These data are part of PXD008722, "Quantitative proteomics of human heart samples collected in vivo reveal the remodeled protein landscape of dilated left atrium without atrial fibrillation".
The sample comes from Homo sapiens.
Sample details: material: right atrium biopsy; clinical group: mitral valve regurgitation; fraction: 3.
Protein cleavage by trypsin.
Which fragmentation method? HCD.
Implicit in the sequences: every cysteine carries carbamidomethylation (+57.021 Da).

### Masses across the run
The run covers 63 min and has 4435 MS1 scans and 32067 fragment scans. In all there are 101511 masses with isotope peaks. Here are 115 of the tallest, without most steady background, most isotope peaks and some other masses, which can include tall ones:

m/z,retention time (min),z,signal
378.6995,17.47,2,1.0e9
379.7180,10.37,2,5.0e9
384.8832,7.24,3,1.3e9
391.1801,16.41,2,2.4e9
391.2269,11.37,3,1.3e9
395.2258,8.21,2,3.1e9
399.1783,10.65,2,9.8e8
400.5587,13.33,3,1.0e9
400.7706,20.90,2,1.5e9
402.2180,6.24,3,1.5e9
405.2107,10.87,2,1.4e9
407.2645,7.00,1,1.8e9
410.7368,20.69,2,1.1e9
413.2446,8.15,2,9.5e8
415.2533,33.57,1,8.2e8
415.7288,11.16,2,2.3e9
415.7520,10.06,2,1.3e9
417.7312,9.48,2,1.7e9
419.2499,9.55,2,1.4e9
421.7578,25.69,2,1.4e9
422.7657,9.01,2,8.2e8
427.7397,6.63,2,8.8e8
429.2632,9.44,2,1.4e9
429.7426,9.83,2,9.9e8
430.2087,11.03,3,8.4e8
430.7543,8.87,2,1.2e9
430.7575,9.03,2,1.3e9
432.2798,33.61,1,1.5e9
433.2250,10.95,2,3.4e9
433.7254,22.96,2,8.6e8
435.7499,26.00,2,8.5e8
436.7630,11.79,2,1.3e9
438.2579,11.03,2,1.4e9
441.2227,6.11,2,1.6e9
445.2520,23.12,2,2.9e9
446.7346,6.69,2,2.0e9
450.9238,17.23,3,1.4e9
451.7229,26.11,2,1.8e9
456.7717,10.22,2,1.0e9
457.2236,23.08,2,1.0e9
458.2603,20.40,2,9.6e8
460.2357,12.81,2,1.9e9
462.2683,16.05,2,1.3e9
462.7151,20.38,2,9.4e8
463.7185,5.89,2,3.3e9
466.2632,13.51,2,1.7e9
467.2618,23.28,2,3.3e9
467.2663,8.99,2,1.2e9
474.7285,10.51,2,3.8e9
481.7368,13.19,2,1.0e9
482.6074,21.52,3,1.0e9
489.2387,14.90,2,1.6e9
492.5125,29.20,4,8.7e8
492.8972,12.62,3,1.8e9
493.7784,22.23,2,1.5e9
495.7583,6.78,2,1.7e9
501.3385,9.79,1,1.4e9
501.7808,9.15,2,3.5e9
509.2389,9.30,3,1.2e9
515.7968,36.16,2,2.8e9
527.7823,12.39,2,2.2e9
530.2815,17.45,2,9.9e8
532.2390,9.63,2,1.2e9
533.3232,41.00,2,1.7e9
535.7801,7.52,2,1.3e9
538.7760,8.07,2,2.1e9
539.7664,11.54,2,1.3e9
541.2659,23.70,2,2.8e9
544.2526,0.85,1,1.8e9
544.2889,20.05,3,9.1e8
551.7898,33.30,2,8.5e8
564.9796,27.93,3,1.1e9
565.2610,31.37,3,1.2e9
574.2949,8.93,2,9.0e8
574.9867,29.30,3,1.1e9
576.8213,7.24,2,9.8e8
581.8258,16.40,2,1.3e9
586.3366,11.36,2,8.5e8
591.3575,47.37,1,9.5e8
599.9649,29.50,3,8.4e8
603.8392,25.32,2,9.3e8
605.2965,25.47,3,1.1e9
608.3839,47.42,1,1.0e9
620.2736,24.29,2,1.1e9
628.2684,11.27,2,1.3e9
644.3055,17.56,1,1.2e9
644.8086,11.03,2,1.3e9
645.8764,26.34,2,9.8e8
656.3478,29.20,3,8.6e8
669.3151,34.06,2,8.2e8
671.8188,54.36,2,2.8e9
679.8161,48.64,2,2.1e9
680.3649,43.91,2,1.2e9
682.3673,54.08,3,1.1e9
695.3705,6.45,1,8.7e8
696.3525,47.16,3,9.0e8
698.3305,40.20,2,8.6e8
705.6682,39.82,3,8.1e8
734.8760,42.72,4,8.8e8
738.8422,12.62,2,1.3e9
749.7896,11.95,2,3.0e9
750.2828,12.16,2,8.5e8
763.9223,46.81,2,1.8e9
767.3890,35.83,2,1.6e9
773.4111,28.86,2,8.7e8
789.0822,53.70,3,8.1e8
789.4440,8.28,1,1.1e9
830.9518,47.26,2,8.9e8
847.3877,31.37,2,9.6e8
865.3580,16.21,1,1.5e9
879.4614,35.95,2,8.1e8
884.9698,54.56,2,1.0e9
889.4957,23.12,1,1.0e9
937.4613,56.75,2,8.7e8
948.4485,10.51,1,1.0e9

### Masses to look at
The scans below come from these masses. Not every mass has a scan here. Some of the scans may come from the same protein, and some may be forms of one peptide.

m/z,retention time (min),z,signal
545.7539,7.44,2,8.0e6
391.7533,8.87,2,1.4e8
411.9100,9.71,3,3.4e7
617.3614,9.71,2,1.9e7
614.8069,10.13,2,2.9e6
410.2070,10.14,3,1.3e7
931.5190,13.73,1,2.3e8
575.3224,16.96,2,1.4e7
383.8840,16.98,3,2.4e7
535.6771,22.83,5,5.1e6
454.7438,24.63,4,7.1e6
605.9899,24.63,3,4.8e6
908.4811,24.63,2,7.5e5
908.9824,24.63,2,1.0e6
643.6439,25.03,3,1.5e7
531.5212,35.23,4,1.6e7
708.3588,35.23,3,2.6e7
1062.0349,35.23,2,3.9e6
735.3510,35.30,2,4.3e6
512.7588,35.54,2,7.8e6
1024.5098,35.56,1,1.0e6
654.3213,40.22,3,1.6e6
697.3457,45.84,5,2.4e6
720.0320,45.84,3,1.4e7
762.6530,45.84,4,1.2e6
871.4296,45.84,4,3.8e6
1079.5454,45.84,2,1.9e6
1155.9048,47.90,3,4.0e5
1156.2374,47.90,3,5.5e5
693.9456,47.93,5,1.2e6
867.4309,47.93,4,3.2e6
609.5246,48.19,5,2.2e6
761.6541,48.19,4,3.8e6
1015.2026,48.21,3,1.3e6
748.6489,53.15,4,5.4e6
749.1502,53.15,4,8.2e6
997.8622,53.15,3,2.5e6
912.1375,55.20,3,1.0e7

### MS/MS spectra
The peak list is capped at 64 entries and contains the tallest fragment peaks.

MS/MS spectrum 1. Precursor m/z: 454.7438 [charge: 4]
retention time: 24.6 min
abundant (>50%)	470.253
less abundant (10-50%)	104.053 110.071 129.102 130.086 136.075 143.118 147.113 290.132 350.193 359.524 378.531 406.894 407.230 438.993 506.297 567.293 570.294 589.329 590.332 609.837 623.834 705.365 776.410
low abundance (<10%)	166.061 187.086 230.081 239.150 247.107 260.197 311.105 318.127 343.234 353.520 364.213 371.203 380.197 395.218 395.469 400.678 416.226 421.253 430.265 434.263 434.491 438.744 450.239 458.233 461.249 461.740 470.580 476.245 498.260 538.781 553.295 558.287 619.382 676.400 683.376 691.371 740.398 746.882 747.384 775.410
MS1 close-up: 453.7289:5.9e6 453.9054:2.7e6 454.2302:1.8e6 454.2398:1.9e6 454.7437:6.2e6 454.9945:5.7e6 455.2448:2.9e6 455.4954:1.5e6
Interpretation: VRDSLRPDHGLYM[+15.9949]IK
How sure: confident
From: Titin (TTN, Q8WZ42)
Fragment ions: 104.053: immonium M, 110.071: immonium H, 129.102: y1-H2O, 130.086: y1-NH3, 136.075: immonium Y, 147.113: y1, 239.150: b2-NH3, 260.197: y2, 311.105: internal YM[+15.9949], 343.234: y3-CH4SO, 359.524: b9^3, 364.213: b6^2, 371.203: b3, 378.531: b10^3, 407.230: y3, 416.226: b11^3, 438.744: parent-CH4SO^4, 438.993: parent-CH4SO^4 13C, 450.239: parent-H2O^4, 458.233: b4, 461.249: b8-H2O^2, 461.740: b8-NH3^2, 470.253: b8^2, 470.580: b12^3, 506.297: y4-CH4SO, 538.781: b9^2, 558.287: b10-H2O^2, 567.293: b10^2, 570.294: y4, 619.382: y5-CH4SO, 623.834: b11^2, 676.400: y6-CH4SO, 683.376: y5, 705.365: b12^2, 740.398: y6

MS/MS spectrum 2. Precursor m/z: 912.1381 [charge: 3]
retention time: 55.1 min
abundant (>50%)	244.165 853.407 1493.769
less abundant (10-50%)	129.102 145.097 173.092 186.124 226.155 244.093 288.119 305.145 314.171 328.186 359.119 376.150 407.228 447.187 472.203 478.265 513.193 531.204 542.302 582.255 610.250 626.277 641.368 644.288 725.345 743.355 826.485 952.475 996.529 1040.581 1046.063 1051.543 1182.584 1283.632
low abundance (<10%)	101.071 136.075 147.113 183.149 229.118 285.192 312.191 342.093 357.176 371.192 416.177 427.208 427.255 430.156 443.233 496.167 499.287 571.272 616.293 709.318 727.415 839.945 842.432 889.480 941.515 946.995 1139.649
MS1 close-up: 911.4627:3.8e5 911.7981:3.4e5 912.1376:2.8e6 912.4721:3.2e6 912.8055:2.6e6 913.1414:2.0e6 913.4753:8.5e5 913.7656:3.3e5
Interpretation: TADQDLVVDVGKPLTMVVPYDAYPK
How sure: confident
From: Titin (TTN, Q8WZ42)
Fragment ions: 101.071: immonium Q, 129.102: y1-H2O, 136.075: immonium Y, 145.097: a2, 147.113: y1, 173.092: b2, 186.124: internal GK, 226.155: y2-H2O, 229.118: internal DL, 244.093: internal DQ, 244.165: y2, 285.192: internal VGK, 288.119: b3, 312.191: internal PLT, 314.171: internal VVD, 328.186: internal DLV, 357.176: internal QDL, 359.119: internal DQD, 371.192: internal VDVG, 376.150: internal PYD, 407.228: y3, 416.177: b4, 427.208: y7^2, 427.255: internal DLVV, 430.156: internal ADQD, 443.233: internal PLTM, 447.187: internal PYDA, 472.203: internal DQDL, 478.265: y4, 513.193: b5-H2O, 531.204: b5, 542.302: internal PLTMV, 610.250: internal PYDAY, 616.293: a6, 626.277: b6-H2O, 641.368: internal PLTMVV, 644.288: b6, 725.345: b7-H2O, 743.355: b7, 839.945: y15^2, 842.432: b8, 853.407: y7, 889.480: y16^2, 946.995: y17^2, 952.475: y8, 996.529: y18^2, 1046.063: y19^2, 1051.543: y9, 1182.584: y10, 1283.632: y11, 1493.769: y13

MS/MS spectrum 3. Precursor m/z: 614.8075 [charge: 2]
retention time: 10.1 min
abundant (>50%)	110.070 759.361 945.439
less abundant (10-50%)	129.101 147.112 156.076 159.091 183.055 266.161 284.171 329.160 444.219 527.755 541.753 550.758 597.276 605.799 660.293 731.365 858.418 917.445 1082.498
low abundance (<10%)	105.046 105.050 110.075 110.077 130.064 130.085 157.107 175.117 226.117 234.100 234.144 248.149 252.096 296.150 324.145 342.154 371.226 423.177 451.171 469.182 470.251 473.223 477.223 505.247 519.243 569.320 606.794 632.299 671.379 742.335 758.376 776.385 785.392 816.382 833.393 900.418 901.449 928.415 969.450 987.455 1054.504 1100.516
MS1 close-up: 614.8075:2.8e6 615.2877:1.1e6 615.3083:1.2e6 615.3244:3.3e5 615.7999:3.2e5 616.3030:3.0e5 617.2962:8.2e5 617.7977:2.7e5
Interpretation: RATDSEVWHK
How sure: confident
From: Titin (TTN, Q8WZ42)
Fragment ions: 110.070: immonium H, 129.101: y1-H2O, 130.085: y1-NH3, 147.112: y1, 159.091: immonium W, 266.161: y2-H2O, 284.171: y2, 296.150: internal WH-CO, 324.145: internal WH, 444.219: b4, 470.251: y3, 473.223: b8^2, 527.755: y9-H2O^2, 541.753: b9^2, 569.320: y4, 605.799: parent-H2O^2, 632.299: a6, 660.293: b6, 731.365: a7, 742.335: b7-NH3, 759.361: b7, 785.392: y6, 900.418: y7, 917.445: a8, 928.415: b8-NH3, 945.439: b8, 1054.504: a9, 1082.498: b9

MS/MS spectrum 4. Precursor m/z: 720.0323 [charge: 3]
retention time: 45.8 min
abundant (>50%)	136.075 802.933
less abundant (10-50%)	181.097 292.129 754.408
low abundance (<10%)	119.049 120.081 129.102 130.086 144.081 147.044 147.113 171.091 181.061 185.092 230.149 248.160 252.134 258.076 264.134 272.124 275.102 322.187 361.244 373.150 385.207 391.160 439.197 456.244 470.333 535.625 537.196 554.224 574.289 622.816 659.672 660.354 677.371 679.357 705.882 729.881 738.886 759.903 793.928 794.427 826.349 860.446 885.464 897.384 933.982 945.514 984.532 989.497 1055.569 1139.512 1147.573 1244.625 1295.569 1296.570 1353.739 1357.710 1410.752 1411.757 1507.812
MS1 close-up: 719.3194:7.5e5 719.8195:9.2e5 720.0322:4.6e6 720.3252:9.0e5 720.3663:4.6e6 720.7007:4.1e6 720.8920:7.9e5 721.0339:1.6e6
Interpretation: YQFDPPGPPTRLEPSDITK
How sure: confident
From: Titin (TTN, Q8WZ42)
Fragment ions: 120.081: immonium F, 129.102: y1-H2O, 130.086: y1-NH3, 136.075: immonium Y, 147.113: y1, 185.092: internal PS, 230.149: y2-H2O, 248.160: y2, 252.134: internal PPG, 264.134: a2, 275.102: b2-NH3, 292.129: b2, 361.244: y3, 391.160: internal QFD, 439.197: b3, 537.196: b4-NH3, 554.224: b4, 660.354: y6, 677.371: y12^2, 705.882: y13^2, 754.408: y14^2, 793.928: y15-H2O^2, 794.427: y15-NH3^2, 802.933: y15^2, 860.446: y16^2, 933.982: y17^2, 989.497: y18-NH3^2, 1353.739: y12, 1410.752: y13, 1411.757: y13 13C, 1507.812: y14

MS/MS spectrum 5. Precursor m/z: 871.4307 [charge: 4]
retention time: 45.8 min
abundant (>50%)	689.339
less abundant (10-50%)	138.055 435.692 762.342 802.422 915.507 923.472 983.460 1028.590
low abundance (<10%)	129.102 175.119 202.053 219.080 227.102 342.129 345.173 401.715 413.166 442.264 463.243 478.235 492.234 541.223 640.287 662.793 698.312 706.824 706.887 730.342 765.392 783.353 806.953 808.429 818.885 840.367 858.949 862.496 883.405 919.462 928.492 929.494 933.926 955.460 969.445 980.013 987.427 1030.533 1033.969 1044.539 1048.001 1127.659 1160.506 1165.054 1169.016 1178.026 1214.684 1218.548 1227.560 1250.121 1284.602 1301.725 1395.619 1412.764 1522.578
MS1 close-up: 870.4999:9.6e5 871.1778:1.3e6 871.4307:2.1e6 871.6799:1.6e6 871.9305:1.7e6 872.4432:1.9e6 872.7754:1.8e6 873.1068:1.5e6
Interpretation: AM[+15.9949]KDGVHDIPEDAQLETAENSSVIIIPECKR isolated at M+1
How sure: confident
From: Titin (TTN, Q8WZ42)
Fragment ions: 175.119: y1, 219.080: b2, 227.102: internal PE, 342.129: internal PED, 345.173: y5^2, 401.715: y6^2, 413.166: internal PEDA, 435.692: b8^2, 463.243: y3, 492.234: b9^2, 541.223: internal PEDAQ, 662.793: b12^2, 689.339: y5, 698.312: b13^2, 762.342: b14^2, 802.422: y6, 808.429: y14^2, 818.885: b15^2, 858.949: y15^2, 883.405: b16^2, 915.507: y7, 919.462: b9-CH4SO, 923.472: y16^2, 933.926: b17^2, 955.460: a9, 969.445: b18^2, 980.013: y17^2, 983.460: b9, 1028.590: y8, 1033.969: b19^2, 1127.659: y9, 1169.016: b22-H2O^2, 1178.026: b22^2, 1214.684: y10, 1218.548: b23-H2O^2, 1227.560: b23^2, 1250.121: y22^2, 1301.725: y11, 1395.619: b13

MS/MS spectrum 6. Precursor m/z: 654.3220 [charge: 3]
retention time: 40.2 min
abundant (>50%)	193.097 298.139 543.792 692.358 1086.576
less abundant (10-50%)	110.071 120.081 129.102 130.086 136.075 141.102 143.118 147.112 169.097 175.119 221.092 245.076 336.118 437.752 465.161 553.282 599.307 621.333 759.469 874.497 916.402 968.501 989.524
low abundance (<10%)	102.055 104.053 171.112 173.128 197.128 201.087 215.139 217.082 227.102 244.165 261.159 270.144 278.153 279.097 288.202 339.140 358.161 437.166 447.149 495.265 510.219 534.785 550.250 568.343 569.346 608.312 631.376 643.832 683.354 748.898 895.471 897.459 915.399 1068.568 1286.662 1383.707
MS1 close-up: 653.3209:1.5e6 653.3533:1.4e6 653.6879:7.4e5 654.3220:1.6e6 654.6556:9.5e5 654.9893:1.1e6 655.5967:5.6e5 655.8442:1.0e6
Interpretation: GYDEIPAEPN[+0.9840]DKTEILR
How sure: confident
From: Titin (TTN, Q8WZ42)
Fragment ions: 102.055: immonium E, 136.075: immonium Y, 141.102: internal PA-CO, 169.097: internal PA, 175.119: y1, 193.097: a2, 201.087: internal AE, 217.082: internal DE-CO, 221.092: b2, 227.102: internal EP, 245.076: internal DE, 279.097: internal YD, 288.202: y2, 298.139: internal PAE, 336.118: b3, 358.161: internal DEI, 437.166: a4, 437.752: y7^2, 447.149: b4-H2O, 465.161: b4, 495.265: y8^2, 510.219: internal PAEPN[+0.9840], 534.785: y9-H2O^2, 543.792: y9^2, 599.307: y10-H2O^2, 608.312: y10^2, 631.376: y5, 643.832: y11^2, 683.354: y12-H2O^2, 692.358: y12^2, 748.898: y13^2, 759.469: y6, 874.497: y7, 989.524: y8, 1068.568: y9-H2O, 1086.576: y9, 1286.662: y11, 1383.707: y12

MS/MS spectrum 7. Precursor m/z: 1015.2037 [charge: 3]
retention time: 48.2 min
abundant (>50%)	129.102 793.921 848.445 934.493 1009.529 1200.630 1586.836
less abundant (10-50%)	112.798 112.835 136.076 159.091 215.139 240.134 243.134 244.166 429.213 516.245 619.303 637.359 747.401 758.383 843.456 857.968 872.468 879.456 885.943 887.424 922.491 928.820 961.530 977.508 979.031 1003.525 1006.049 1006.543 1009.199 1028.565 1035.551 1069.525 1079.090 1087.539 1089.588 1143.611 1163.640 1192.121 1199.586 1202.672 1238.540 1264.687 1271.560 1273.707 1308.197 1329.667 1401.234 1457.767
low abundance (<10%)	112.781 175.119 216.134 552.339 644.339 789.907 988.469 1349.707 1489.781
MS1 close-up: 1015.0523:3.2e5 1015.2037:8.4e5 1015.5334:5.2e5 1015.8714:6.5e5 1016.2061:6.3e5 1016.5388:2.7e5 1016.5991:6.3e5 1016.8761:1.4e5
Interpretation: IEWSKNETVIEKPTDALQITKEEVSR
How sure: confident
From: Titin (TTN, Q8WZ42)
Fragment ions: 159.091: immonium W, 175.119: y1, 215.139: a2, 216.134: internal SK, 243.134: b2, 429.213: b3, 516.245: b4, 619.303: y5, 637.359: y11^2, 644.339: b5, 747.401: y6, 758.383: b6, 793.921: y14^2, 848.445: y7, 857.968: y15^2, 872.468: y23^3, 885.943: b15^2, 887.424: b7, 922.491: y16^2, 934.493: y24^3, 961.530: y8, 977.508: y25^3, 979.031: y17^2, 988.469: b8, 1009.199: parent-H2O^3, 1009.529: parent-NH3^3, 1028.565: y18^2, 1069.525: b9-H2O, 1079.090: y19^2, 1087.539: b9, 1089.588: y9, 1143.611: y20^2, 1192.121: y21-NH3^2, 1200.630: b10, 1202.672: y10, 1264.687: y22^2, 1273.707: y11, 1308.197: y23^2, 1329.667: b11, 1401.234: y24^2, 1457.767: b12, 1489.781: y13, 1586.836: y14

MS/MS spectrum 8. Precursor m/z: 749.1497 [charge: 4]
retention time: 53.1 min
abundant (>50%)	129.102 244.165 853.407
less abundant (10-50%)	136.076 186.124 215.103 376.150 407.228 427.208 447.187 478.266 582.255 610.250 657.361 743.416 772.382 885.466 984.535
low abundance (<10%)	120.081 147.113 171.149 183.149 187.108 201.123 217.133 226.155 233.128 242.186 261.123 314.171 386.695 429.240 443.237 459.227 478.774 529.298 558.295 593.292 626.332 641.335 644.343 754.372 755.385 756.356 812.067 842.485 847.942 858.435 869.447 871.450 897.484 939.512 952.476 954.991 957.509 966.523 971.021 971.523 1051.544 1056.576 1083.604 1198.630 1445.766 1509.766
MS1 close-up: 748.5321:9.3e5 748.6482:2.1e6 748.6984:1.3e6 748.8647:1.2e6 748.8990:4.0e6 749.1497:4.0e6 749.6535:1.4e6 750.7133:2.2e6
Interpretation: IKTADQDLVVDVGKPLTM[+15.9949]VVPYDAYPK isolated at M+2
How sure: probable
From: Titin (TTN, Q8WZ42)
Fragment ions: 129.102: y1-H2O, 136.076: immonium Y, 147.113: y1, 186.124: internal GK, 187.108: internal VD-CO, 215.103: internal VD, 226.155: y2-H2O, 233.128: internal PY-CO, 242.186: b2, 244.165: y2, 261.123: internal PY, 314.171: internal VVD, 376.150: internal PYD, 386.695: b7^2, 407.228: y3, 427.208: y7^2, 443.237: b8^2, 447.187: internal PYDA, 459.227: internal PLTM[+15.9949], 478.266: y4, 529.298: b5, 558.295: internal PLTM[+15.9949]V, 593.292: y5, 610.250: internal PYDAY, 657.361: b6, 754.372: b7-H2O, 755.385: y13^2, 756.356: y6, 772.382: b7, 847.942: y15^2, 853.407: y7, 885.466: b8, 897.484: y16^2, 952.476: y8, 954.991: y17^2, 966.523: b9-H2O, 971.021: b18^2, 971.523: b18^2 13C, 984.535: b9, 1051.544: y9, 1083.604: b10, 1198.630: b11, 1445.766: y13-CH4SO, 1509.766: y13

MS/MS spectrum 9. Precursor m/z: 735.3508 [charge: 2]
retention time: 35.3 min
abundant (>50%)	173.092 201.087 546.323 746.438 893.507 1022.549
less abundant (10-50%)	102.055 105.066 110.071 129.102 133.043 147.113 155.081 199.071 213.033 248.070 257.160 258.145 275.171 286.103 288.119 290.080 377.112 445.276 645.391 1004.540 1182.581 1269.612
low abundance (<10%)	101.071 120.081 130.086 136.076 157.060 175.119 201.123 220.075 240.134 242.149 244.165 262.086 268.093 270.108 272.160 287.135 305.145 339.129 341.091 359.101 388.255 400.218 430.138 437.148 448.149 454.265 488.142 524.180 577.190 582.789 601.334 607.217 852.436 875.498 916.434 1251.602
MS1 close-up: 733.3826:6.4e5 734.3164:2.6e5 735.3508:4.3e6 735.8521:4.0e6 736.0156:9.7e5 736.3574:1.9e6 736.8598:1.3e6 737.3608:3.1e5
Interpretation: AESCEFTVTGLQK
How sure: confident
From: Titin (TTN, Q8WZ42)
Fragment ions: 101.071: immonium Q, 102.055: immonium E, 120.081: immonium F, 129.102: y1-H2O, 130.086: y1-NH3, 133.043: immonium C(cam), 147.113: y1, 173.092: a2, 201.087: b2, 201.123: internal TV, 220.075: internal SC-CO, 242.149: internal LQ, 248.070: internal SC, 257.160: y2-H2O, 258.145: y2-NH3, 262.086: internal CE-CO, 270.108: b3-H2O, 272.160: internal TGL, 275.171: y2, 288.119: b3, 290.080: internal CE, 359.101: internal ESC-H2O, 377.112: internal ESC, 388.255: y3, 400.218: internal TGLQ, 430.138: b4-H2O, 437.148: internal CEF, 445.276: y4, 448.149: b4, 524.180: internal SCEF, 546.323: y5, 577.190: b5, 582.789: y10-H2O^2, 645.391: y6, 746.438: y7, 875.498: y8-H2O, 893.507: y8, 1004.540: y9-H2O, 1022.549: y9, 1182.581: y10, 1251.602: y11-H2O, 1269.612: y11

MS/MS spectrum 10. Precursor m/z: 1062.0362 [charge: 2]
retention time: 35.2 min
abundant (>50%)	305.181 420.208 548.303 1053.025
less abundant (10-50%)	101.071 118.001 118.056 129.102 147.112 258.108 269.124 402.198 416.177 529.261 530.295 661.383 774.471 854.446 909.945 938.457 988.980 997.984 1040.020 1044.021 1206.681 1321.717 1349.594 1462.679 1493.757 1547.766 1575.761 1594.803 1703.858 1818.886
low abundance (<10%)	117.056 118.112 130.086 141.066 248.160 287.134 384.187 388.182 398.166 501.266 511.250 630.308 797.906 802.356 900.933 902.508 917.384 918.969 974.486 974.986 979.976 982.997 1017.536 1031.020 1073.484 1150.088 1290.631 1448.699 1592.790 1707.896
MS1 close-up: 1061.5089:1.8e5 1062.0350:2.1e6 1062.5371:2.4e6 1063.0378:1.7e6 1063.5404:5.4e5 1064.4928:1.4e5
Interpretation: GTQEITGDDRFELIKDGTK
How sure: confident
From: Titin (TTN, Q8WZ42)
Fragment ions: 101.071: immonium Q, 129.102: y1-H2O, 130.086: y1-NH3, 141.066: b2-H2O, 147.112: y1, 248.160: y2, 258.108: internal QE, 269.124: b3-H2O, 287.134: b3, 305.181: y3, 388.182: a4, 398.166: b4-H2O, 402.198: y4-H2O, 416.177: b4, 420.208: y4, 501.266: a5, 511.250: b5-H2O, 529.261: b5, 530.295: y5-H2O, 548.303: y5, 630.308: b6, 661.383: y6, 774.471: y7, 797.906: y14^2, 802.356: b8, 854.446: y15^2, 900.933: b16-H2O^2, 909.945: b16^2, 917.384: b9, 918.969: y16^2, 938.457: b17^2, 974.486: y17-NH3^2, 974.986: y17-NH3^2 13C, 979.976: b18-H2O^2, 982.997: y17^2, 988.980: b18^2, 1053.025: parent-H2O^2, 1073.484: b10, 1206.681: y10, 1321.717: y11, 1349.594: b12, 1462.679: b13, 1493.757: y13, 1547.766: a14, 1575.761: b14, 1594.803: y14, 1703.858: b15, 1707.896: y15, 1818.886: b16

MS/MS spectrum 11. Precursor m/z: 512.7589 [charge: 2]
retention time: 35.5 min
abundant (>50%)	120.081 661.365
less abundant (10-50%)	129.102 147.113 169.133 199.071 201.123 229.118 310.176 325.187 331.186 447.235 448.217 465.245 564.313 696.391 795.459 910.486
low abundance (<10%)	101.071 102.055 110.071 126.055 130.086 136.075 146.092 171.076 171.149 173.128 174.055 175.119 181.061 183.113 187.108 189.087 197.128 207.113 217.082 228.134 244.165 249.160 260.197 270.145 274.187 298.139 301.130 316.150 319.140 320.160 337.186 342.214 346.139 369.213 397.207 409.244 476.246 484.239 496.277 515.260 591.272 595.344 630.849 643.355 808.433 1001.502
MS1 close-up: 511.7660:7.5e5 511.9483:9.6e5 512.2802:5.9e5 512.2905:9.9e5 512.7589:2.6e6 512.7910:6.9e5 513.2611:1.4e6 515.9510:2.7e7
Interpretation: ESFPVQW[+3.9949]K
How sure: probable
From: Titin (TTN, Q8WZ42)
Fragment ions: 101.071: immonium Q, 102.055: a1, 120.081: immonium F, 129.102: y1-H2O, 130.086: y1-NH3, 147.113: y1, 169.133: internal PV-CO, 189.087: a2, 197.128: internal PV, 199.071: b2-H2O, 217.082: b2, 228.134: internal VQ, 319.140: internal QW[+3.9949], 320.160: y2-NH3, 325.187: internal PVQ, 331.186: y5^2, 337.186: y2, 346.139: b3-H2O, 447.235: y3-H2O, 448.217: y3-NH3, 465.245: y3, 515.260: internal PVQW[+3.9949], 564.313: y4, 661.365: y5, 808.433: y6

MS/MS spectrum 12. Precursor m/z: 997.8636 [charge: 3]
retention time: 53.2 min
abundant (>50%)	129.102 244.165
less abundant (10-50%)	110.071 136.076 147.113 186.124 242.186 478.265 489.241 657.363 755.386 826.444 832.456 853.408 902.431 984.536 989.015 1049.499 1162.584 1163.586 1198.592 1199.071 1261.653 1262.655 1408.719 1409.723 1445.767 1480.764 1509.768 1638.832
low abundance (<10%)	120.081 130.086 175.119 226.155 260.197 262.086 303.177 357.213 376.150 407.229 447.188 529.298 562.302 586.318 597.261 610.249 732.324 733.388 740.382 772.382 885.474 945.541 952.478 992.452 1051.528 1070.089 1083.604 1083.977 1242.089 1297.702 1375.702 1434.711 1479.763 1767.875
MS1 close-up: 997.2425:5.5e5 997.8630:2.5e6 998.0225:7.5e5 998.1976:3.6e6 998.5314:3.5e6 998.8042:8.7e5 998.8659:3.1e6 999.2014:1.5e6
Against scan 2, this peptide measures about 257.18 Da heavier. Shared peaks include that scan's y1, y2, y3, y4, y7 and y8.
Interpretation: IKTADQDLVVDVGKPLTM[+15.9949]VVPYDAYPK
How sure: confident
From: Titin (TTN, Q8WZ42)
Fragment ions: 129.102: y1-H2O, 130.086: y1-NH3, 136.076: immonium Y, 147.113: y1, 226.155: y2-H2O, 242.186: b2, 244.165: y2, 376.150: internal PYD, 407.229: y3, 447.188: internal PYDA, 478.265: y4, 529.298: b5, 610.249: internal PYDAY, 657.363: b6, 755.386: y13^2, 772.382: b7, 853.408: y7, 885.474: b8, 952.478: y8, 984.536: b9, 1070.089: b20^2, 1083.604: b10, 1297.702: b12, 1375.702: y25^2, 1445.767: y13-CH4SO, 1509.768: y13

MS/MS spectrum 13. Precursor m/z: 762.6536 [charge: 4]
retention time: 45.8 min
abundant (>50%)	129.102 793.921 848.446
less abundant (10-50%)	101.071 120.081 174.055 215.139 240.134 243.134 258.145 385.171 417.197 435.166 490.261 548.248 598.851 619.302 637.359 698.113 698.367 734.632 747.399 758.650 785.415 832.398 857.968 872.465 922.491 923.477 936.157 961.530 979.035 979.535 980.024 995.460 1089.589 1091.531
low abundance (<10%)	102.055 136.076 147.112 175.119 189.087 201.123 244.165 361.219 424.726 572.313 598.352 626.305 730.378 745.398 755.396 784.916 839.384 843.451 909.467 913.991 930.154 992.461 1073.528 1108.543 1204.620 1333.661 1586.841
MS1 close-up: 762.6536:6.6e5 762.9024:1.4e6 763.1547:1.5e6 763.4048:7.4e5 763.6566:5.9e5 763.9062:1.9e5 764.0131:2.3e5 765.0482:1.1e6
Against scan 7, the neutral mass is about 4.00 Da heavier. Recurring here: that scan's y9, y11^2, y14, y14^2, y15^2, y16^2, y17^2 and y23^3. Moved by the same mass: scan 7's b8 to 992.461, b9 to 1091.531, b10 to 1204.620, b11 to 1333.661.
Interpretation: IEW[+3.9949]SKNETVIEKPTDALQITKEEVSR
How sure: likely
From: Titin (TTN, Q8WZ42), if the peptide is right
Fragment ions: 101.071: immonium Q, 102.055: immonium E, 175.119: y1, 201.123: internal TV, 215.139: a2, 240.134: internal EK-H2O, 243.134: b2, 258.145: internal EK, 361.219: y3, 385.171: internal PTDA, 424.726: y7^2, 490.261: y4, 572.313: y15^3, 619.302: y5, 637.359: y11^2, 730.378: y6-NH3, 745.398: y13^2, 747.399: y6, 784.916: y14-H2O^2, 785.415: y14-NH3^2, 793.921: y14^2, 843.451: y22^3, 848.446: y7, 857.968: y15^2, 872.465: y23^3, 922.491: y16^2, 961.530: y8, 979.035: y17^2, 979.535: y17^2 13C, 992.461: b8, 1073.528: b9-H2O, 1089.589: y9, 1091.531: b9, 1204.620: b10, 1333.661: b11, 1586.841: y14

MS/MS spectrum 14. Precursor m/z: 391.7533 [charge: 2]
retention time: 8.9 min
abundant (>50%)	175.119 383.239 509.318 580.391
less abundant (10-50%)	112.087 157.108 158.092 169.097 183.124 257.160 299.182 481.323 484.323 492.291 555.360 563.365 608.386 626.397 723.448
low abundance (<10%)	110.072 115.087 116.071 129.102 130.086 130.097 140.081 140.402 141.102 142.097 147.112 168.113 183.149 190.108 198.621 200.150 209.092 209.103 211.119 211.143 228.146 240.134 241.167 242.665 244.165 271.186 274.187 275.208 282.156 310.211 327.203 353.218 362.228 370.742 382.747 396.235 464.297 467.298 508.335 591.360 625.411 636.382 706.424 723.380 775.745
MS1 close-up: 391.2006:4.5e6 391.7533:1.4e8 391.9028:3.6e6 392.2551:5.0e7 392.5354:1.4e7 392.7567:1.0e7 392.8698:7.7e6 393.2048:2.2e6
Interpretation: RAAPLVR
How sure: confident
From: Titin (TTN, Q8WZ42)
Fragment ions: 112.087: immonium R-NH3, 141.102: internal AP-CO, 157.108: y1-H2O, 158.092: y1-NH3, 169.097: internal AP, 175.119: y1, 183.149: internal PL-CO, 190.108: b4-NH3^2, 198.621: b4^2, 200.150: a2, 211.119: b2-NH3, 211.143: internal PL, 228.146: b2, 240.134: internal AAP, 242.665: y4^2, 257.160: y2-NH3, 271.186: a3, 274.187: y2, 282.156: b3-NH3, 299.182: b3, 310.211: internal PLV, 353.218: internal AAPL, 382.747: parent-H2O^2, 383.239: parent-NH3^2, 396.235: b4, 467.298: y4-NH3, 481.323: a5, 484.323: y4, 492.291: b5-NH3, 509.318: b5, 555.360: y5, 580.391: a6, 591.360: b6-NH3, 608.386: b6, 626.397: y6

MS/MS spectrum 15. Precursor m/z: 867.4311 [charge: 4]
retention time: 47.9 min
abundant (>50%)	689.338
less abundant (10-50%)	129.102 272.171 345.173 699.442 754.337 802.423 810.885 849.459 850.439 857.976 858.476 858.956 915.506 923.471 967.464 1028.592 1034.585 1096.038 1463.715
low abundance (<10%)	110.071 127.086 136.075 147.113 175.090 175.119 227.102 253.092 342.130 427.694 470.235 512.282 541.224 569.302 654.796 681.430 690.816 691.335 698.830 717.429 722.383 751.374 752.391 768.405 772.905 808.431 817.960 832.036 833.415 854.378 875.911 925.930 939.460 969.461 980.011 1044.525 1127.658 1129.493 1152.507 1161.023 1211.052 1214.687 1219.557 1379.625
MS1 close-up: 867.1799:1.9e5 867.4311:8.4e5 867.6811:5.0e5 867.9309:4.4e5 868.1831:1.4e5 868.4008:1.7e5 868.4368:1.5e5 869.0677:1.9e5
Interpretation: AMKDGVHDIPEDAQLETAENSSVIIIPECKR isolated at M+1
How sure: confident
From: Titin (TTN, Q8WZ42)
Fragment ions: 110.071: immonium H, 175.090: a2, 175.119: y1, 227.102: internal PE, 253.092: internal HD, 342.130: internal PED, 345.173: y5^2, 427.694: b8^2, 541.224: internal PEDAQ, 654.796: b12^2, 689.338: y5, 754.337: b14^2, 772.905: y13^2, 802.423: y6, 808.431: y14^2, 810.885: b15^2, 850.439: y15-NH3^2, 854.378: b8, 858.956: y15^2, 915.506: y7, 923.471: y16^2, 925.930: b17^2, 967.464: b9, 980.011: y17^2, 1028.592: y8, 1127.658: y9, 1161.023: b22-H2O^2, 1211.052: b23-NH3^2, 1214.687: y10, 1219.557: b23^2, 1379.625: b13

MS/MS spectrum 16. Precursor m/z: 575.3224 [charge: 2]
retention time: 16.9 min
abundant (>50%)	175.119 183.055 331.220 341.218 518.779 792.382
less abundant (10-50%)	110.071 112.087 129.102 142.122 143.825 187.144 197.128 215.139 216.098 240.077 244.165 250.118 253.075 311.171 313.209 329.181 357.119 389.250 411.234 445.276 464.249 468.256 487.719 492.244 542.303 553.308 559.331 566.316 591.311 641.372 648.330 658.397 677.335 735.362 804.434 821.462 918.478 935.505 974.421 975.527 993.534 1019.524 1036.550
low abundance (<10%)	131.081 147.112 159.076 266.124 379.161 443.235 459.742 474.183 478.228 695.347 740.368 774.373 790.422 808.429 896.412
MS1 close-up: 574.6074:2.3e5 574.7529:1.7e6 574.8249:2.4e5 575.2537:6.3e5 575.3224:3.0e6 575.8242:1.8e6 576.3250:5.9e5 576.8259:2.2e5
Interpretation: ITNYVVERR
How sure: confident
From: Titin (TTN, Q8WZ42)
Fragment ions: 112.087: immonium R-NH3, 175.119: y1, 187.144: a2, 197.128: b2-H2O, 215.139: b2, 216.098: internal TN, 311.171: b3-H2O, 313.209: y2-H2O, 329.181: b3, 331.220: y2, 379.161: internal TNY, 411.234: y6^2, 443.235: y3-NH3, 459.742: y7-NH3^2, 464.249: a4, 468.256: y7^2, 478.228: internal TNYV, 492.244: b4, 518.779: y8^2, 542.303: y4-NH3, 559.331: y4, 566.316: parent-H2O^2, 591.311: b5, 641.372: y5-NH3, 658.397: y5, 804.434: y6-NH3, 821.462: y6, 918.478: y7-NH3, 935.505: y7, 975.527: b8, 1019.524: y8-NH3, 1036.550: y8

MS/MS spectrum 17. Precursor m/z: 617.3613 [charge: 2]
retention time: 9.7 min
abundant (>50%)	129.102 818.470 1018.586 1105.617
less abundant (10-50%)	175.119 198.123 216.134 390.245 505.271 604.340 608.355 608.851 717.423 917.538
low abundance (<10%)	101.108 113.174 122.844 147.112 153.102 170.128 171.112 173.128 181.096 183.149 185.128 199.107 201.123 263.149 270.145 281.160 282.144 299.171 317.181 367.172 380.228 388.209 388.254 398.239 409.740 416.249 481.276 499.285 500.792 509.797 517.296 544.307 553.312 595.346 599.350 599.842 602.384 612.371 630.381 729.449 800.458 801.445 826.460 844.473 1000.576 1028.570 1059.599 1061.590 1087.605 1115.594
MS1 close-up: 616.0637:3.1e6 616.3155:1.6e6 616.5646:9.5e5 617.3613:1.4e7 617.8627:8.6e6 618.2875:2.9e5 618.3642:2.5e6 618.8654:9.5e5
Interpretation: KSTVTIVDSKR
How sure: confident
From: Titin (TTN, Q8WZ42)
Fragment ions: 101.108: a1, 173.128: internal TV-CO, 175.119: y1, 198.123: b2-H2O, 199.107: b2-NH3, 201.123: internal TV, 216.134: b2, 299.171: b3-H2O, 317.181: b3, 388.254: a4, 390.245: y3, 398.239: b4-H2O, 409.740: y7^2, 416.249: b4, 499.285: b5-H2O, 500.792: y9-H2O^2, 505.271: y4, 509.797: y9^2, 517.296: b5, 544.307: y10-H2O^2, 553.312: y10^2, 602.384: a6, 604.340: y5, 608.355: parent-H2O^2, 608.851: parent-NH3^2, 612.371: b6-H2O, 630.381: b6, 717.423: y6, 729.449: b7, 800.458: y7-H2O, 801.445: y7-NH3, 818.470: y7, 826.460: b8-H2O, 844.473: b8, 917.538: y8, 1000.576: y9-H2O, 1018.586: y9, 1059.599: b10, 1087.605: y10-H2O, 1105.617: y10

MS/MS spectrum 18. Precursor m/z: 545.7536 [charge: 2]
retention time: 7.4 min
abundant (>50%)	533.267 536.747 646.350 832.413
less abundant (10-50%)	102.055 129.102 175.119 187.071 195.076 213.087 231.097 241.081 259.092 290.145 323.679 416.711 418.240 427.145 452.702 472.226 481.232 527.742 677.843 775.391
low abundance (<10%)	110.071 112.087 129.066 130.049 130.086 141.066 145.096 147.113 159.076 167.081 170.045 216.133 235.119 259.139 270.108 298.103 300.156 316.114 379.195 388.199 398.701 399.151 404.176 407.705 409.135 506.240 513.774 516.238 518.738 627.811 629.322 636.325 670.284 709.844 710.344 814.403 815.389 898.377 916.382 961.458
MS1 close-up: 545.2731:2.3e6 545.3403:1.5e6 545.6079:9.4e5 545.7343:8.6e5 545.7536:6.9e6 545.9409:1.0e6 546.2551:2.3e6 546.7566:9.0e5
Interpretation: EEGELDKDR
How sure: confident
From: Titin (TTN, Q8WZ42)
Fragment ions: 102.055: a1, 112.087: immonium R-NH3, 159.076: internal EG-CO, 175.119: y1, 187.071: internal EG, 231.097: a2, 241.081: b2-H2O, 259.092: b2, 290.145: y2, 298.103: b3-H2O, 300.156: internal GEL, 316.114: b3, 323.679: y5^2, 379.195: y6-H2O^2, 388.199: y6^2, 407.705: y7-H2O^2, 416.711: y7^2, 418.240: y3, 427.145: b4-H2O, 472.226: y8-H2O^2, 481.232: y8^2, 516.238: y4-NH3, 533.267: y4, 536.747: parent-H2O^2, 629.322: y5-NH3, 646.350: y5, 775.391: y6, 814.403: y7-H2O, 815.389: y7-NH3, 832.413: y7, 898.377: b8-H2O, 916.382: b8, 961.458: y8

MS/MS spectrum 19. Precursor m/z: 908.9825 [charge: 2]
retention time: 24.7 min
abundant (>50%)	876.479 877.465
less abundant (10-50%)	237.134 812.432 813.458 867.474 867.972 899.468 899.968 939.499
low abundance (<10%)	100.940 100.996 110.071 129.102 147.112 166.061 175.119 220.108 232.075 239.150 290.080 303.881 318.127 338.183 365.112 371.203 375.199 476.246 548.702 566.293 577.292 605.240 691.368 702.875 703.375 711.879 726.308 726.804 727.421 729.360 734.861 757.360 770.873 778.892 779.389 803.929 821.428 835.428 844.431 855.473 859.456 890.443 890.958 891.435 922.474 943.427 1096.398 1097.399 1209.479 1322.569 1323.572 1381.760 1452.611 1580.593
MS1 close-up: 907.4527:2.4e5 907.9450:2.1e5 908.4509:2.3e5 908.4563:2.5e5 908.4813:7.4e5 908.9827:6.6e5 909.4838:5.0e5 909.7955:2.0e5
Interpretation: VRDSLRPDHGLYM[+15.9949]IK isolated at M+1
How sure: likely
From: Titin (TTN, Q8WZ42), if the peptide is right
Fragment ions: 110.071: immonium H, 129.102: y1-H2O, 147.112: y1, 239.150: b2-NH3, 371.203: b3, 727.421: b6, 778.892: b13^2, 779.389: b13^2 13C, 813.458: y7-CH4SO, 835.428: b14^2, 876.479: parent-CH4SO^2, 877.465: y7, 899.468: parent-H2O^2, 899.968: parent-NH3^2, 922.474: b8-NH3, 939.499: b8, 1381.760: y12-CH4SO

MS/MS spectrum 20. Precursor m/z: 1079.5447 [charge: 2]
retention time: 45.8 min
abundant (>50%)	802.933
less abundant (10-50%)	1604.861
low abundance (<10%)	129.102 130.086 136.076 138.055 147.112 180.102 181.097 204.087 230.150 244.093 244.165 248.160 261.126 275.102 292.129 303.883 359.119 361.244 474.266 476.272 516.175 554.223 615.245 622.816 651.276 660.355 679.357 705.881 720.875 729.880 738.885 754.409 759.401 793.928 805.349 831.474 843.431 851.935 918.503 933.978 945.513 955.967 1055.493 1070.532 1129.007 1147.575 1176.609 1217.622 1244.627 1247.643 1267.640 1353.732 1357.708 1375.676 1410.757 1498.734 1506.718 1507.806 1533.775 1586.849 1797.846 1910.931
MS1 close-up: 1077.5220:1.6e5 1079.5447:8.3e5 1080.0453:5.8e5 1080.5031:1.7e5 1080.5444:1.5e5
Same neutral mass as scan 4, in a different charge state and at about the same time. The peaks in common include that scan's y6, y12, y13, y13^2, y14, y14^2, y15^2 and y17^2.
Interpretation: YQFDPPGPPTRLEPSDITK
How sure: confident
From: Titin (TTN, Q8WZ42)
Fragment ions: 129.102: y1-H2O, 130.086: y1-NH3, 136.076: immonium Y, 147.112: y1, 230.150: y2-H2O, 248.160: y2, 275.102: b2-NH3, 292.129: b2, 361.244: y3, 476.272: y4, 554.223: b4, 651.276: b5, 660.355: y6, 705.881: y13^2, 754.409: y14^2, 793.928: y15-H2O^2, 802.933: y15^2, 805.349: b7, 851.935: y16-NH3^2, 933.978: y17^2, 955.967: b17^2, 1070.532: parent-H2O^2, 1353.732: y12, 1410.757: y13, 1498.734: b13, 1507.806: y14, 1586.849: y15-H2O, 1604.861: y15, 1797.846: b16, 1910.931: b17

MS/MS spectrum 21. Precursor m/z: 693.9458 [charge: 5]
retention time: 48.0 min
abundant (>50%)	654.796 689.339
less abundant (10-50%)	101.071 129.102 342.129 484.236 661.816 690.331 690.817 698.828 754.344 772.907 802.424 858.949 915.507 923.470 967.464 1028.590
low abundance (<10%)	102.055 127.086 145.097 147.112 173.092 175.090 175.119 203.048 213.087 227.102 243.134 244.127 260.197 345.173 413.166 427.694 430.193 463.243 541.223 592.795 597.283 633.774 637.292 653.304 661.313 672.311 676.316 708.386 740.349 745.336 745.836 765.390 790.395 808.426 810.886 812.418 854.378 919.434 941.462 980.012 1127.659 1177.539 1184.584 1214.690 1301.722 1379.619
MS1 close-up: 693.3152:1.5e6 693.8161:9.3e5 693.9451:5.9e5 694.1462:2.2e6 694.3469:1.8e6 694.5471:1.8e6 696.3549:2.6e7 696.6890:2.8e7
Interpretation: AMKDGVHDIPEDAQLETAENSSVIIIPECKR
How sure: confident
From: Titin (TTN, Q8WZ42)
Fragment ions: 101.071: immonium Q, 102.055: immonium E, 145.097: internal TA-CO, 173.092: internal TA, 175.090: a2, 175.119: y1, 227.102: internal PE, 243.134: internal LE, 244.127: internal KD, 342.129: internal PED, 345.173: y5^2, 413.166: internal PEDA, 427.694: b8^2, 463.243: y3, 484.236: b9^2, 541.223: internal PEDAQ, 597.283: b11^2, 654.796: b12^2, 672.311: y5-NH3, 689.339: y5, 708.386: y12^2, 745.336: b14-H2O^2, 745.836: b14-NH3^2, 754.344: b14^2, 772.907: y13^2, 802.424: y6, 808.426: y14^2, 810.886: b15^2, 854.378: b8, 858.949: y15^2, 915.507: y7, 923.470: y16^2, 967.464: b9, 980.012: y17^2, 1028.590: y8, 1127.659: y9, 1214.690: y10, 1301.722: y11, 1379.619: b13

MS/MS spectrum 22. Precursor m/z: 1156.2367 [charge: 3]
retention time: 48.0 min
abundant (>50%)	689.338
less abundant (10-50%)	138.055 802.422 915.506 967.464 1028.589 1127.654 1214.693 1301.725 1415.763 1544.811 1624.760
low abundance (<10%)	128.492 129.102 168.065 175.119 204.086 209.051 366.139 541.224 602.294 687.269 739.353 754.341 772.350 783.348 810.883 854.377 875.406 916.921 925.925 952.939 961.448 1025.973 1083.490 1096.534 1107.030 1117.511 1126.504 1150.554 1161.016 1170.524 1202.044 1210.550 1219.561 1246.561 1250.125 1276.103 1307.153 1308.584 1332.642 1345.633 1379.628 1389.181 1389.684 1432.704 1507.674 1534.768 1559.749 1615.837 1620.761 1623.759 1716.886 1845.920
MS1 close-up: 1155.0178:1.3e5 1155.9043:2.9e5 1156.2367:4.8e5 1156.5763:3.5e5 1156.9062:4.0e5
Interpretation: AMKDGVHDIPEDAQLETAENSSVIIIPECKR isolated at M+1
How sure: confident
From: Titin (TTN, Q8WZ42)
Fragment ions: 175.119: y1, 541.224: internal PEDAQ, 602.294: b6, 689.338: y5, 739.353: b7, 754.341: b14^2, 802.422: y6, 810.883: b15^2, 854.377: b8, 875.406: b16^2, 915.506: y7, 916.921: b17-H2O^2, 925.925: b17^2, 952.939: b18-NH3^2, 961.448: b18^2, 967.464: b9, 1025.973: b19^2, 1028.589: y8, 1117.511: b21-H2O^2, 1126.504: b21^2, 1127.654: y9, 1161.016: b22-H2O^2, 1210.550: b23-H2O^2, 1214.693: y10, 1219.561: b23^2, 1250.125: y22^2, 1276.103: b24^2, 1301.725: y11, 1308.584: b12, 1332.642: b25^2, 1379.628: b13, 1389.181: b26^2, 1389.684: b26^2 13C, 1415.763: y12, 1432.704: y25^2, 1507.674: b14, 1544.811: y13, 1559.749: y28-NH3^2, 1615.837: y14, 1620.761: b15, 1716.886: y15, 1845.920: y16

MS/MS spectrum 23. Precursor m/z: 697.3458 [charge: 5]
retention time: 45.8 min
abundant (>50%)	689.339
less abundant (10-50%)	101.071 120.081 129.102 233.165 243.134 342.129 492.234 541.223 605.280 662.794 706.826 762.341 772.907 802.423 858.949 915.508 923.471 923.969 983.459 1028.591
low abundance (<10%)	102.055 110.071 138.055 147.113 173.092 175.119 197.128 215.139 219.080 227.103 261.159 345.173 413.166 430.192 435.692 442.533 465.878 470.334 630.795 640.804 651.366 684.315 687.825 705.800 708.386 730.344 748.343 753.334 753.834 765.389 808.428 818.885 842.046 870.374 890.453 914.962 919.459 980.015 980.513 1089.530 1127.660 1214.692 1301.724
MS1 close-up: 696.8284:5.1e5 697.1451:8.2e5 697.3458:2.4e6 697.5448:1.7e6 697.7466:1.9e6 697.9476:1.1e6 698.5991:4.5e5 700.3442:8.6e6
Interpretation: AM[+15.9949]KDGVHDIPEDAQLETAENSSVIIIPECKR isolated at M+1
How sure: confident
From: Titin (TTN, Q8WZ42)
Fragment ions: 101.071: immonium Q, 102.055: immonium E, 110.071: immonium H, 173.092: internal TA, 175.119: y1, 215.139: internal LE-CO, 219.080: b2, 227.103: internal PE, 243.134: internal LE, 342.129: internal PED, 345.173: y5^2, 413.166: internal PEDA, 435.692: b8^2, 465.878: b13^3, 492.234: b9^2, 541.223: internal PEDAQ, 605.280: b11^2, 651.366: y11^2, 662.794: b12^2, 689.339: y5, 708.386: y12^2, 753.334: b14-H2O^2, 753.834: b14-NH3^2, 762.341: b14^2, 772.907: y13^2, 802.423: y6, 808.428: y14^2, 818.885: b15^2, 858.949: y15^2, 870.374: b8, 914.962: y16-NH3^2, 915.508: y7, 919.459: b9-CH4SO, 923.471: y16^2, 923.969: y16^2 13C, 980.015: y17^2, 980.513: y17^2 13C, 983.459: b9, 1028.591: y8, 1127.660: y9, 1214.692: y10, 1301.724: y11

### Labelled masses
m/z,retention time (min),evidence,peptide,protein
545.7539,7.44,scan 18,EEGELDKDR,TTN
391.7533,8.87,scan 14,RAAPLVR,TTN
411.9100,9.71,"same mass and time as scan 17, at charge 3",KSTVTIVDSKR,TTN
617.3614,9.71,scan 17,KSTVTIVDSKR,TTN
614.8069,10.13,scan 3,RATDSEVWHK,TTN
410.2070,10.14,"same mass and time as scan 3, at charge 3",RATDSEVWHK,TTN
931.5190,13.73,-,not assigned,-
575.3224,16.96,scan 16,ITNYVVERR,TTN
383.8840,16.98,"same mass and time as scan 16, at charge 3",ITNYVVERR,TTN
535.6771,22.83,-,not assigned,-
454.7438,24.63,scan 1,VRDSLRPDHGLYM[+15.9949]IK,TTN
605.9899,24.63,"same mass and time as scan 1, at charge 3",VRDSLRPDHGLYM[+15.9949]IK,TTN
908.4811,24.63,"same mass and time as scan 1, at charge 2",VRDSLRPDHGLYM[+15.9949]IK,TTN
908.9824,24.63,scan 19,VRDSLRPDHGLYM[+15.9949]IK isolated at M+1 (uncertain),"TTN, if the peptide is right"
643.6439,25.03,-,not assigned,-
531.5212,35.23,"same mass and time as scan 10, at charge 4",GTQEITGDDRFELIKDGTK,TTN
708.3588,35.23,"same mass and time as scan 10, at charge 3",GTQEITGDDRFELIKDGTK,TTN
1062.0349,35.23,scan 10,GTQEITGDDRFELIKDGTK,TTN
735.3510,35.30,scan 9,AESCEFTVTGLQK,TTN
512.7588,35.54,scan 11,ESFPVQW[+3.9949]K,TTN
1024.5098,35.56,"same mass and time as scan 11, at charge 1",ESFPVQW[+3.9949]K,TTN
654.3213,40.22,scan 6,GYDEIPAEPN[+0.9840]DKTEILR,TTN
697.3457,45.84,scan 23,AM[+15.9949]KDGVHDIPEDAQLETAENSSVIIIPECKR isolated at M+1,TTN
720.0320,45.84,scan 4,YQFDPPGPPTRLEPSDITK,TTN
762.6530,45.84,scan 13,IEW[+3.9949]SKNETVIEKPTDALQITKEEVSR (uncertain),"TTN, if the peptide is right"
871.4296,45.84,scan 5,AM[+15.9949]KDGVHDIPEDAQLETAENSSVIIIPECKR isolated at M+1,TTN
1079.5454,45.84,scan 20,YQFDPPGPPTRLEPSDITK,TTN
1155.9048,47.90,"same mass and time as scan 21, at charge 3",AMKDGVHDIPEDAQLETAENSSVIIIPECKR,TTN
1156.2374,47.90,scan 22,AMKDGVHDIPEDAQLETAENSSVIIIPECKR isolated at M+1,TTN
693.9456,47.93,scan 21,AMKDGVHDIPEDAQLETAENSSVIIIPECKR,TTN
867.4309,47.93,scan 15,AMKDGVHDIPEDAQLETAENSSVIIIPECKR isolated at M+1,TTN
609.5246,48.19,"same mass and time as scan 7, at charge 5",IEWSKNETVIEKPTDALQITKEEVSR,TTN
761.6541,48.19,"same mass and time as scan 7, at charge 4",IEWSKNETVIEKPTDALQITKEEVSR,TTN
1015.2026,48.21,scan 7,IEWSKNETVIEKPTDALQITKEEVSR,TTN
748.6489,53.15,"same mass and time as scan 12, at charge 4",IKTADQDLVVDVGKPLTM[+15.9949]VVPYDAYPK,TTN
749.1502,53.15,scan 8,IKTADQDLVVDVGKPLTM[+15.9949]VVPYDAYPK isolated at M+2,TTN
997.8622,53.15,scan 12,IKTADQDLVVDVGKPLTM[+15.9949]VVPYDAYPK,TTN
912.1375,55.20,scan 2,TADQDLVVDVGKPLTMVVPYDAYPK,TTN

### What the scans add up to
- Scans 1, 2, 3, 4, 5, 6, 7, 8, 9, 10, 11, 12, 14, 15, 16, 17, 18, 20, 21, 22 and 23: 15 peptides of Titin (TTN, Q8WZ42). These scans cover residues 12268-12284, 12802-12820, 13505-13512, 13929-13955, 14070-14082, 14672-14682, 14742-14759, 14805-14823, 15655-15661, 15695-15709, 16068-16076, 16357-16382 and 16780-16810 of its 34350 residues. Scans 13 and 19 may belong here too.